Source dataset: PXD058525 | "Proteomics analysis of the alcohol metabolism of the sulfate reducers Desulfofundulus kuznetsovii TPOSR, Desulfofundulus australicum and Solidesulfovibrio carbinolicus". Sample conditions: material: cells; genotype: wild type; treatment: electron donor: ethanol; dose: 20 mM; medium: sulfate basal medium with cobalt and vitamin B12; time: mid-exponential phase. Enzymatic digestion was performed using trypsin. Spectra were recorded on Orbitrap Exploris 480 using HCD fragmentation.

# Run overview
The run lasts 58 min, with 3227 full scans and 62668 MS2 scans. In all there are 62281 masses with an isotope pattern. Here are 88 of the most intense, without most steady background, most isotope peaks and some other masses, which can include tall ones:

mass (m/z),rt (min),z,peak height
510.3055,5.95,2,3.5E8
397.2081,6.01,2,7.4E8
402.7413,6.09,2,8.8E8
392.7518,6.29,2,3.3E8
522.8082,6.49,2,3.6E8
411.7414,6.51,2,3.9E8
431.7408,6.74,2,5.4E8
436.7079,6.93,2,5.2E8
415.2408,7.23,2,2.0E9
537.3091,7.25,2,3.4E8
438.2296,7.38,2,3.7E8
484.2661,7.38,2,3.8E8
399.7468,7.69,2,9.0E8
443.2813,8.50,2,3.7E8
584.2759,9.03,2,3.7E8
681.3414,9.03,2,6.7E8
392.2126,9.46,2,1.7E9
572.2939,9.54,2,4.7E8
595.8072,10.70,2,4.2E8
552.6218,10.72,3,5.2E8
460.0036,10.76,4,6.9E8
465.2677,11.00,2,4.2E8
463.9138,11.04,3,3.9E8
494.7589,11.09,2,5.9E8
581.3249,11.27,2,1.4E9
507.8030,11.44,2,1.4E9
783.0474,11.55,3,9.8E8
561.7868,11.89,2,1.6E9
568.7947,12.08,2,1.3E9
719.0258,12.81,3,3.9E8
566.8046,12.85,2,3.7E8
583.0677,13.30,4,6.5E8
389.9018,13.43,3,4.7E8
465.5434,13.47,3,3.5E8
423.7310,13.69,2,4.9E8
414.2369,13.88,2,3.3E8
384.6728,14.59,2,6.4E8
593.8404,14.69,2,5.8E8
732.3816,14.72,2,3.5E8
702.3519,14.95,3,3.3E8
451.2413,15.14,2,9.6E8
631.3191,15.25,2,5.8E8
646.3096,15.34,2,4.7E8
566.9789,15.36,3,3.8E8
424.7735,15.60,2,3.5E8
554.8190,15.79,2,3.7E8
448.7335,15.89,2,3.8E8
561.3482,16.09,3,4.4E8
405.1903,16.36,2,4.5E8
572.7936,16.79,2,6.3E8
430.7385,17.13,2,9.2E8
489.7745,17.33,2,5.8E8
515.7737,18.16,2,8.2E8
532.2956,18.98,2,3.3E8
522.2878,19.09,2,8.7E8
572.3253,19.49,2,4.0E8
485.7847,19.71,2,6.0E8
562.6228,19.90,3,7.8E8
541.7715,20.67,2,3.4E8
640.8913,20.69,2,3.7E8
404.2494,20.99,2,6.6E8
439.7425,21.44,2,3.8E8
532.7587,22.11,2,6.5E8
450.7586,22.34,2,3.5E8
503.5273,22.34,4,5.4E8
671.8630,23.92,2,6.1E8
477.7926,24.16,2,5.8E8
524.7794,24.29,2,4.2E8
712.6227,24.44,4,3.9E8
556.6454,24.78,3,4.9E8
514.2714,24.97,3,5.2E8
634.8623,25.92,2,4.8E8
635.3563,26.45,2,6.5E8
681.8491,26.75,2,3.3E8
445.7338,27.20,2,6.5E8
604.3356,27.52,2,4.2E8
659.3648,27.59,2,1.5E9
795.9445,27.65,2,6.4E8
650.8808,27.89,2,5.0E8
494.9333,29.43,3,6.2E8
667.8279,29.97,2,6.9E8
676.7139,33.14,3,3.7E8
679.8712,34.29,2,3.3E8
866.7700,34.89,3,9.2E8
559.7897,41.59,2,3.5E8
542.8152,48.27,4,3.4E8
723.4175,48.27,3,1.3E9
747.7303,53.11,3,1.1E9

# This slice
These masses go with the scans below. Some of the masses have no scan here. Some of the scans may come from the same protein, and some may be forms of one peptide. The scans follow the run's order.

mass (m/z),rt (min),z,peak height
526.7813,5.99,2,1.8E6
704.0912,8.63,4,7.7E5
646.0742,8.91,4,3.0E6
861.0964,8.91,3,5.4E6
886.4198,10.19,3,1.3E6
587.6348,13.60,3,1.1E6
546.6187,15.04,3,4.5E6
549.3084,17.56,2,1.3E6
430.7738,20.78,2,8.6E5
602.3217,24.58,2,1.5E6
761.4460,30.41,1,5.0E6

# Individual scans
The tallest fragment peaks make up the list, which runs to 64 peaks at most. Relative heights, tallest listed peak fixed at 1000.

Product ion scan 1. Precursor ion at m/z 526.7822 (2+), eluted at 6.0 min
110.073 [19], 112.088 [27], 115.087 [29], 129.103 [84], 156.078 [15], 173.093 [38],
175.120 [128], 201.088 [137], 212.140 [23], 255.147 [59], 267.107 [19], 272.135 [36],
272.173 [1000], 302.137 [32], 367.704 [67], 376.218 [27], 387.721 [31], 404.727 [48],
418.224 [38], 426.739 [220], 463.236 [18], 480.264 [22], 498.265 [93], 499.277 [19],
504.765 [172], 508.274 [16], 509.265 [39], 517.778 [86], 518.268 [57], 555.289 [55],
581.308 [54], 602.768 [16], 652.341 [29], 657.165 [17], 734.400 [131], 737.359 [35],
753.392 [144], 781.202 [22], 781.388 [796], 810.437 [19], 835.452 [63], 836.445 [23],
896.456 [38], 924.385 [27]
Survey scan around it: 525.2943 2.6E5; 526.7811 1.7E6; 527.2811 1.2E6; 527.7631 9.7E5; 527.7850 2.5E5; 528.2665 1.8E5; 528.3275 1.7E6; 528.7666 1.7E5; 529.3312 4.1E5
What each peak is:
175.12,y1+ +R
272.17,y2+ +P
498.27,y4+ +PE
376.22,y6++ +PR
426.74,y7++ +T
201.09,b2+ +AE
302.14,b3+ +T
555.29,b5+ +PR
652.34,b6+ +P
781.39,b7+ +E
255.15,y2-NH3+
480.26,y4-H2O+
734.40,y6-NH3+
367.70,y6-NH3++
835.45,y7-NH3+
418.22,y7-NH3++
173.09,a2+
753.39,a7+
517.78,precursor-H2O++
518.27,precursor-NH3++
112.09,imm R-NH3
Match: AETPRPEPR - very strong, 99%
From: PSP1 C-terminal domain-containing protein (C3Y92_16450, A0A4P6HPN9, Solidesulfovibrio carbinolicus)

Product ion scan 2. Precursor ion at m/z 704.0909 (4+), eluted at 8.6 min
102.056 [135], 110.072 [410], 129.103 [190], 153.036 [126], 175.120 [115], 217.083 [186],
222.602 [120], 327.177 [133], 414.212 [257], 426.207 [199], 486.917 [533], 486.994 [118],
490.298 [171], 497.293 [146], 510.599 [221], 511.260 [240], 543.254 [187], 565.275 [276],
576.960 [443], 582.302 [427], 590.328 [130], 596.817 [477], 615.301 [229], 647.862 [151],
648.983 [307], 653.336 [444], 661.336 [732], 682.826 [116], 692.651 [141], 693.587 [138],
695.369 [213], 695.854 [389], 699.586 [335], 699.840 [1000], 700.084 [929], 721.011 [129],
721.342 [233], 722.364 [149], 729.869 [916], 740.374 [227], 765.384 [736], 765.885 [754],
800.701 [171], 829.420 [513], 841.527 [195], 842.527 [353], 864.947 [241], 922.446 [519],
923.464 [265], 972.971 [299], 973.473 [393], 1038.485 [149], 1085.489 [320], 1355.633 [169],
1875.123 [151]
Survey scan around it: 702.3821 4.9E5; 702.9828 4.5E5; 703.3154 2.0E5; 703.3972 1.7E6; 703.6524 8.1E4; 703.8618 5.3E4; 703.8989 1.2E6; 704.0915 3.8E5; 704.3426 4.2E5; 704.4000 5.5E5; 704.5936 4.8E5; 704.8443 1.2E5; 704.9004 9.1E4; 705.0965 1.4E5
What each peak is:
175.12,y1+ +R
497.29,y4+ +PQP
596.82,y11++
661.34,y12++ +E
729.87,y13++ +H
486.92,y13+++
765.38,y14++ +A
510.60,y14+++
829.42,y15++ +Q
864.95,y16++ +A
576.96,y16+++
922.45,y17++ +D
615.30,y17+++
972.97,y18++ +T
648.98,y18+++
721.01,y20+++ +SE
414.21,b4+
511.26,b5+ +P
582.30,b6+ +A
653.34,b7+ +A
327.18,b7++
740.37,b8+ +S
1085.49,b11+ +ETD
543.25,b11++
1355.63,b14+ +AQA
721.34,y13-NH3++
565.28,b6-NH3+
722.36,b8-H2O+
426.21,b9-H2O++
699.59,precursor-H2O++++
699.84,precursor-NH3++++
217.08,int. SE
102.06,imm E
110.07,imm H
765.89,y14++ isotope
973.47,y18++ isotope
Match: RDAAPAASETDAQAHEAGGQPREPQPR - very strong, 99%
From: PSP1 C-terminal domain-containing protein (C3Y92_16450, A0A4P6HPN9, Solidesulfovibrio carbinolicus)

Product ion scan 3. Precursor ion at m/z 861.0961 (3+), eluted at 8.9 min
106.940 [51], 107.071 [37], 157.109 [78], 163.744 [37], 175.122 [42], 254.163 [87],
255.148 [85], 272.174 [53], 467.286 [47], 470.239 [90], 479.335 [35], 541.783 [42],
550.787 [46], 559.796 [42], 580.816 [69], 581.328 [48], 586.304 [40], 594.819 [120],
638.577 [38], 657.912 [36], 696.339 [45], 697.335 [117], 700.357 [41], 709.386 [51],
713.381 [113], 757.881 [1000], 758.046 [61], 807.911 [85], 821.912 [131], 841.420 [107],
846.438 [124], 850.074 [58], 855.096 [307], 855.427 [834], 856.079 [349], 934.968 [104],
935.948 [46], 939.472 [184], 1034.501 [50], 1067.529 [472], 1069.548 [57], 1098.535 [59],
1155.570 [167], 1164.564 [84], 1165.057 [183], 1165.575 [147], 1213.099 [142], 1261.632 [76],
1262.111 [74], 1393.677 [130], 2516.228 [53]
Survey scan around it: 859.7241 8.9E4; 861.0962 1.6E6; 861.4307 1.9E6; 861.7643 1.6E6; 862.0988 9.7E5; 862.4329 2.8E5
What each peak is:
175.12,y1+ +R
272.17,y2+ +P
713.38,y6+
939.47,y8+ +PE
470.24,y8++
1067.53,y10+ +GA
1393.68,y14+
697.34,y14++
1164.56,y25++
1213.10,y26++ +P
254.16,b2+ +RP
467.29,b4+ +GR
594.82,b13++
700.36,b16++ +PGG
757.88,b17++ +D
821.91,b19++ +GA
934.97,b21++ +PE
1034.50,b23++ +AQ
1098.54,b24++ +Q
1155.57,b25++ +N
157.11,y1-H2O+
255.15,y2-NH3+
696.34,y6-NH3+
550.79,b12-NH3++
586.30,b13-NH3++
855.10,precursor-H2O+++
855.43,precursor-NH3+++
1165.06,y25++ isotope
Match: RPGRPTGPGGPSAPGGDGAPEAQQNPR - strong, 90%
From: PSP1 C-terminal domain-containing protein (C3Y92_16450, A0A4P6HPN9, Solidesulfovibrio carbinolicus)

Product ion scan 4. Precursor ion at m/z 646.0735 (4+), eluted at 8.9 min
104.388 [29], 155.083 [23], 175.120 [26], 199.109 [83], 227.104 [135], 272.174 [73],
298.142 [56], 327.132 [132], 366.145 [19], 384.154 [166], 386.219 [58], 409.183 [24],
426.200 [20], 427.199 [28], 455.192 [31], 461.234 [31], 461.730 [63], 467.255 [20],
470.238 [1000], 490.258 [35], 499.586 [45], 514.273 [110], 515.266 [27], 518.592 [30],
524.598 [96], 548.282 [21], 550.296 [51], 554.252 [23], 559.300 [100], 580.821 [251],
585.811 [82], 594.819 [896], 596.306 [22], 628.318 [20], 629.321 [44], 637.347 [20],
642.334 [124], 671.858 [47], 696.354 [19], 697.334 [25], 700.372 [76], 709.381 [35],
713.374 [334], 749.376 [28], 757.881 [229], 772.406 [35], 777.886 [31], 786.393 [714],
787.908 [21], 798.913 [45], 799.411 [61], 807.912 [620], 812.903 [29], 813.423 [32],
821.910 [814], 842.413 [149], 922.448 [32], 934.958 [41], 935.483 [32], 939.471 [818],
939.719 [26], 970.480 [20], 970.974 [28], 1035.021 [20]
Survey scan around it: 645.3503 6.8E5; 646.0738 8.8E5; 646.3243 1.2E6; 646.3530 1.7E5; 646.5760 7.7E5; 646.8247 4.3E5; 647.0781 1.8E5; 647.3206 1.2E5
The same neutral mass as scan 3, at another charge and at about the same time. Shared peaks include that scan's b19++, b21++, y1+, y2+, y6+, y8+, y8++ and y14++.
What each peak is:
175.12,y1+ +R
272.17,y2+ +P
386.22,y3+ +N
514.27,y4+ +Q
642.33,y5+ +Q
713.37,y6+ +A
842.41,y7+ +E
939.47,y8+ +P
470.24,y8++
697.33,y14++
467.26,b10++
559.30,b12++ +PS
594.82,b13++ +A
671.86,b15++ +PG
700.37,b16++ +G
757.88,b17++ +D
786.39,b18++ +G
524.60,b18+++
821.91,b19++ +A
548.28,b19+++
934.96,b21++ +PE
970.48,b22++ +A
922.45,y8-NH3+
461.23,y8-H2O++
461.73,y8-NH3++
550.30,b12-H2O++
585.81,b13-H2O++
777.89,b18-NH3++
812.90,b19-H2O++
155.08,int. PG
199.11,int. PT
227.10,int. PE
298.14,int. APE
327.13,int. PGGD
384.15,int. PGGDG
426.20,int. PEAQ
455.19,int. PGGDGA
970.97,b22++ isotope
Match: RPGRPTGPGGPSAPGGDGAPEAQQNPR - very strong, 99%
From: PSP1 C-terminal domain-containing protein (C3Y92_16450, A0A4P6HPN9, Solidesulfovibrio carbinolicus)

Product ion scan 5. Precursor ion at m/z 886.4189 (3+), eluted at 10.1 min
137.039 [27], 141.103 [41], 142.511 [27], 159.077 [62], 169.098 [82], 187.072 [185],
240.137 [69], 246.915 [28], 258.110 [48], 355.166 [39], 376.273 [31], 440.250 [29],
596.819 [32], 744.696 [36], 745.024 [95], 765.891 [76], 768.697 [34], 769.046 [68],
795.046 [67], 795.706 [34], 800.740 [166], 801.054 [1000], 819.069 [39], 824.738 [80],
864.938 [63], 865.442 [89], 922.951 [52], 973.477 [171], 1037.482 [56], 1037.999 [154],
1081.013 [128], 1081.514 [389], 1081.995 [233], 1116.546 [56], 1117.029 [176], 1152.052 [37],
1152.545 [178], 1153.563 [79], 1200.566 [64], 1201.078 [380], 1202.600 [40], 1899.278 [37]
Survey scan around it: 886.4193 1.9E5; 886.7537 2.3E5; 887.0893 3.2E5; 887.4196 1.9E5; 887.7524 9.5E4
Compared with scan 2, this peptide measures about 156.10 Da lighter. Recurring here: scan 2's y11++ and y16++. Shifted by that mass: scan 2's b4+ to 258.11 (b3+ here), b5+ to 355.17 (b4+ here).
What each peak is:
440.25,y7++
596.82,y11++
864.94,y16++
1037.48,y19++ +ETD
1081.01,y20++ +S
1116.55,y21++ +A
1152.05,y22++ +A
1200.57,y23++ +P
187.07,b2+ +DA
258.11,b3+ +A
355.17,b4+ +P
159.08,a2+
865.44,y16++ isotope
Match: DAAPAASETDAQAHEAGGQPREPQPR - strong, 90%
From: PSP1 C-terminal domain-containing protein (C3Y92_16450, A0A4P6HPN9, Solidesulfovibrio carbinolicus)

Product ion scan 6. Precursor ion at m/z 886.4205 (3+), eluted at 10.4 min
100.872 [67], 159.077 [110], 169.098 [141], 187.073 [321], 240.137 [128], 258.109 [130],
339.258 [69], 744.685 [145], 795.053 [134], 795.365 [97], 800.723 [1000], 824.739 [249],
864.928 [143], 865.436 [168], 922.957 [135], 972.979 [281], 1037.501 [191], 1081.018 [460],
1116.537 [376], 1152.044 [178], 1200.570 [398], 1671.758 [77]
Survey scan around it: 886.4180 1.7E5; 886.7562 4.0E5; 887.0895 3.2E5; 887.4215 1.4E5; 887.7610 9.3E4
Same precursor as scan 5 and at about the same time. Recurring here: that scan's b2+, b3+, y16++, y19++, y20++, y21++, y22++ and y23++.
What each peak is:
864.93,y16++
972.98,y18++ +TD
1037.50,y19++ +E
1081.02,y20++ +S
1116.54,y21++ +A
1152.04,y22++ +A
1200.57,y23++ +P
800.72,y23+++
187.07,b2+ +DA
258.11,b3+ +A
159.08,a2+
169.10,int. AP
240.14,int. AAP
865.44,y16++ isotope
Match: DAAPAASETDAQAHEAGGQPREPQPR - strong, 90%
From: PSP1 C-terminal domain-containing protein (C3Y92_16450, A0A4P6HPN9, Solidesulfovibrio carbinolicus)

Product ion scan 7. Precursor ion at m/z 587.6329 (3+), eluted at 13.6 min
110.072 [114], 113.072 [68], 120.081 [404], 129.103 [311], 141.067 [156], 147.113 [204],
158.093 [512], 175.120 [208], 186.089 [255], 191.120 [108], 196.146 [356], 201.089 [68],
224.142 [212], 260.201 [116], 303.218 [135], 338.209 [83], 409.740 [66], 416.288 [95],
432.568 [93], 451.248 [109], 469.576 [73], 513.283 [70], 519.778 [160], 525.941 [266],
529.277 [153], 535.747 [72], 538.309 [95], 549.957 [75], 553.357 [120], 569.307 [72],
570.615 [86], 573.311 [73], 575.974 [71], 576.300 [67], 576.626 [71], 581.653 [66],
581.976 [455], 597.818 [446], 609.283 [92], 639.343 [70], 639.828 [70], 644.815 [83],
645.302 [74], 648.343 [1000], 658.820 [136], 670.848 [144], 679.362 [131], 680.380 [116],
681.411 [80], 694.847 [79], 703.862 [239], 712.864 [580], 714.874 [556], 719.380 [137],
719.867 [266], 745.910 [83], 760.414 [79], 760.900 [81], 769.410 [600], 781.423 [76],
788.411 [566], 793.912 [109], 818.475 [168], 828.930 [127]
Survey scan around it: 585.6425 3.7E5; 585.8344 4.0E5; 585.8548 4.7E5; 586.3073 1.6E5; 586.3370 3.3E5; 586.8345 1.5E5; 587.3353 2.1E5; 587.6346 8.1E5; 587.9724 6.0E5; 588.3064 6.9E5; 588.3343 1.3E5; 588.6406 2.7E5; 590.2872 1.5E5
What each peak is: -
Match: not identified

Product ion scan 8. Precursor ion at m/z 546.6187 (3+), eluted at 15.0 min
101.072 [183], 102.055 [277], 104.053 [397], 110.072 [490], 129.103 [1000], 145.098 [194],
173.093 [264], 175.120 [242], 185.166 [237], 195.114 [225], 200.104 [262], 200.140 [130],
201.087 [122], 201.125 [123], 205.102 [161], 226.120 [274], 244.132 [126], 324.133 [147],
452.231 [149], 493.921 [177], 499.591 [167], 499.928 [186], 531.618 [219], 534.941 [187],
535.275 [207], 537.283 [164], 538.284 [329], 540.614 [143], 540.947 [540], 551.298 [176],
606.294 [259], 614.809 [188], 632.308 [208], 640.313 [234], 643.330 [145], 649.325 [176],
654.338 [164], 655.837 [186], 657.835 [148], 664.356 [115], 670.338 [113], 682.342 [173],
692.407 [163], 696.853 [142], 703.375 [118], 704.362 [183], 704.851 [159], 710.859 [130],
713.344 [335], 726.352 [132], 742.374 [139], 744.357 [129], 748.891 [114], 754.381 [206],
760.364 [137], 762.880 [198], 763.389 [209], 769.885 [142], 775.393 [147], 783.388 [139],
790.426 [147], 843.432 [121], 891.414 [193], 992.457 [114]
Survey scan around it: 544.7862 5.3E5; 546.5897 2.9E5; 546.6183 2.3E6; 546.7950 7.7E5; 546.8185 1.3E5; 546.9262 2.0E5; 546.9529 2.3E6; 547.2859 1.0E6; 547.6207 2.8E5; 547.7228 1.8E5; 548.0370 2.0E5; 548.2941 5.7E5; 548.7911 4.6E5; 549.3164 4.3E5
What each peak is: -
Match: none found

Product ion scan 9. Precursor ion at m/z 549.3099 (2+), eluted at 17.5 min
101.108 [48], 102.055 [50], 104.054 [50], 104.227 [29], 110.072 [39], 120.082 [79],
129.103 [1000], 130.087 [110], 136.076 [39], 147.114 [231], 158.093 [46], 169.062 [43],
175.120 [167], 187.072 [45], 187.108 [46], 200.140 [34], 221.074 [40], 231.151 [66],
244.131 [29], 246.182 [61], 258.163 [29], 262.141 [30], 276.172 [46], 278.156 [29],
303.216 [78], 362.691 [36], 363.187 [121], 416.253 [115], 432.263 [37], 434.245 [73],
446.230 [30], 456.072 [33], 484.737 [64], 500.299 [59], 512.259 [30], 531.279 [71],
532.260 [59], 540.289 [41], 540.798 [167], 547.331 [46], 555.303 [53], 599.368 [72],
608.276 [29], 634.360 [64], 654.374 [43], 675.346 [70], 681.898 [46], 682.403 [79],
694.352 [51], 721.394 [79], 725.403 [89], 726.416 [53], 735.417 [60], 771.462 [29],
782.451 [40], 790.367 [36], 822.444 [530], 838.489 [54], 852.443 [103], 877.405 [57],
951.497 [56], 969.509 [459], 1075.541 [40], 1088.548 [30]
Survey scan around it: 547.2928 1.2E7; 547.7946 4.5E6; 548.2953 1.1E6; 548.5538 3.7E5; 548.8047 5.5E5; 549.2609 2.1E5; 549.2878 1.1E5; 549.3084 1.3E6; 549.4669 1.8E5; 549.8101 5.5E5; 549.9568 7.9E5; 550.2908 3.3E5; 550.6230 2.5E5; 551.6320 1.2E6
What each peak is:
147.11,y1+ +K
246.18,y2+ +V
434.25,y4+ +GM
547.33,y5+ +L
634.36,y6+ +S
735.42,y7+ +T
822.44,y8+ +S
969.51,y9+ +F
276.17,b2+ +KF
721.39,b7+
852.44,b8+ +M
951.50,b9+ +V
129.10,y1-H2O+
130.09,y1-NH3+
258.16,b2-H2O+
101.11,a1+
540.80,precursor-NH3++
104.05,imm M
120.08,imm F
Match: KFSTSLGMVK - very strong, 99%
From: PSP1 C-terminal domain-containing protein (C3Y92_16450, A0A4P6HPN9, Solidesulfovibrio carbinolicus)

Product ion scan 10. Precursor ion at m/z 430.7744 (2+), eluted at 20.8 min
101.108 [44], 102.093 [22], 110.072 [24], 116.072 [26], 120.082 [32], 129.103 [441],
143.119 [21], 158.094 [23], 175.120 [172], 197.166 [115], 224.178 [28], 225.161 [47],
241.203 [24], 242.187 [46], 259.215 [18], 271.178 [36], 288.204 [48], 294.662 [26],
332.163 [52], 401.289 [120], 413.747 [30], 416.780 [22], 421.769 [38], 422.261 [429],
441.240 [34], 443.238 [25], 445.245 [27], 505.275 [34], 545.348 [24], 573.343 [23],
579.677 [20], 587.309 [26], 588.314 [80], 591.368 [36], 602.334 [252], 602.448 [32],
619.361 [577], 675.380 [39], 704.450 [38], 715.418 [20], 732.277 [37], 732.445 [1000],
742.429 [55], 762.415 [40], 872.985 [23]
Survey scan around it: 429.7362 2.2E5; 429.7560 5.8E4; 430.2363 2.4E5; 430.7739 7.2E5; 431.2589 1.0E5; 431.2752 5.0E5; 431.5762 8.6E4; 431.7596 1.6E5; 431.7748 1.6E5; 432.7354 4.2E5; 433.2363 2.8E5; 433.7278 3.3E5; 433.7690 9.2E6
What each peak is:
175.12,y1+ +R
288.20,y2+ +I
401.29,y3+ +L
619.36,y5+ +MS
732.45,y6+ +L
242.19,b2+ +KL
573.34,b5+ +MSL
158.09,y1-NH3+
271.18,y2-NH3+
602.33,y5-NH3+
715.42,y6-NH3+
224.18,b2-H2O+
225.16,b2-NH3+
443.24,b4-NH3+
101.11,a1+
545.35,a5+
421.77,precursor-H2O++
422.26,precursor-NH3++
332.16,int. LMS
Match: KLMSLIR - strong, 90%
From: Glycyl radical protein (GFC01_15735, A0A6N7IUB7, Desulfofundulus thermobenzoicus)

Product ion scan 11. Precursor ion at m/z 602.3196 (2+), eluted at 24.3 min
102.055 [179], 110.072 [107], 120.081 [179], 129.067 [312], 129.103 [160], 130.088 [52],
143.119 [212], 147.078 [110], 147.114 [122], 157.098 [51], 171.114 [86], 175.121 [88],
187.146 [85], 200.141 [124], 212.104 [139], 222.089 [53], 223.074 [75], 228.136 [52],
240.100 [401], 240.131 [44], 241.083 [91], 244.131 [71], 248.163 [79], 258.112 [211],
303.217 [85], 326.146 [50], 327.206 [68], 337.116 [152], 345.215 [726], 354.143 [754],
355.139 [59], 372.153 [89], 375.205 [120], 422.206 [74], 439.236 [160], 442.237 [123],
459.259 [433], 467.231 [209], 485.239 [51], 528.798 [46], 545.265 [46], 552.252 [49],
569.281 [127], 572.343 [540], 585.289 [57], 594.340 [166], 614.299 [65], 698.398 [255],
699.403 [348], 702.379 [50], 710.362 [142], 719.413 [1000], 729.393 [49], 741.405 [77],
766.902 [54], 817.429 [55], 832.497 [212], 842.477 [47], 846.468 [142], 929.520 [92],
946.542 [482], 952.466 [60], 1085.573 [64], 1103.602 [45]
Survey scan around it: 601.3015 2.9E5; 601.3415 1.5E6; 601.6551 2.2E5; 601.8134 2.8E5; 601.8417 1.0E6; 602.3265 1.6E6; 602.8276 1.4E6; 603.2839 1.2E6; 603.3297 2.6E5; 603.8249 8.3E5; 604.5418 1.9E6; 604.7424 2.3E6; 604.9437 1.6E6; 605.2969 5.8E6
What each peak is:
147.11,y1+ +K
248.16,y2+ +T
345.22,y3+ +P
459.26,y4+ +N
572.34,y5+ +L
719.41,y6+ +F
832.50,y7+ +L
946.54,y8+ +N
258.11,b2+ +EQ
372.15,b3+ +N
485.24,b4+ +L
129.10,y1-H2O+
130.09,y1-NH3+
327.21,y3-H2O+
442.24,y4-NH3+
929.52,y8-NH3+
528.80,y9-H2O++
240.10,b2-H2O+
241.08,b2-NH3+
354.14,b3-H2O+
467.23,b4-H2O+
614.30,b5-H2O+
102.06,a1+
200.14,int. NL-CO
212.10,int. NP
228.14,int. NL
375.21,int. NLF
120.08,imm F
Match: EQNLFLNPTK - strong, 90%
From: PSP1 C-terminal domain-containing protein (C3Y92_16450, A0A4P6HPN9, Solidesulfovibrio carbinolicus)

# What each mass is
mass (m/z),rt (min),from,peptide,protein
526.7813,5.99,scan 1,AETPRPEPR,PSP1 C-terminal domain-containing protein (A0A4P6HPN9)
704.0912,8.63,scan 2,RDAAPAASETDAQAHEAGGQPREPQPR,PSP1 C-terminal domain-containing protein (A0A4P6HPN9)
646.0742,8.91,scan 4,RPGRPTGPGGPSAPGGDGAPEAQQNPR,PSP1 C-terminal domain-containing protein (A0A4P6HPN9)
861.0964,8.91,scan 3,RPGRPTGPGGPSAPGGDGAPEAQQNPR,PSP1 C-terminal domain-containing protein (A0A4P6HPN9)
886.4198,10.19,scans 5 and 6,DAAPAASETDAQAHEAGGQPREPQPR,PSP1 C-terminal domain-containing protein (A0A4P6HPN9)
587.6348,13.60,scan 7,unknown,-
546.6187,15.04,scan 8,unknown,-
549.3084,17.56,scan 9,KFSTSLGMVK,PSP1 C-terminal domain-containing protein (A0A4P6HPN9)
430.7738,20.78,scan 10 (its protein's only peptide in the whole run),KLMSLIR,Glycyl radical protein (A0A6N7IUB7) (rests on one peptide)
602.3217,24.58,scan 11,EQNLFLNPTK,PSP1 C-terminal domain-containing protein (A0A4P6HPN9)
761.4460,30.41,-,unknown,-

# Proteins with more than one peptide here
- Scans 1, 2, 3, 4, 5, 6, 9 and 11: 6 peptides of PSP1 C-terminal domain-containing protein (C3Y92_16450, A0A4P6HPN9, Solidesulfovibrio carbinolicus). These scans cover residues 184-193, 225-234, 285-293, 383-409 and 445-471 of its 497 residues.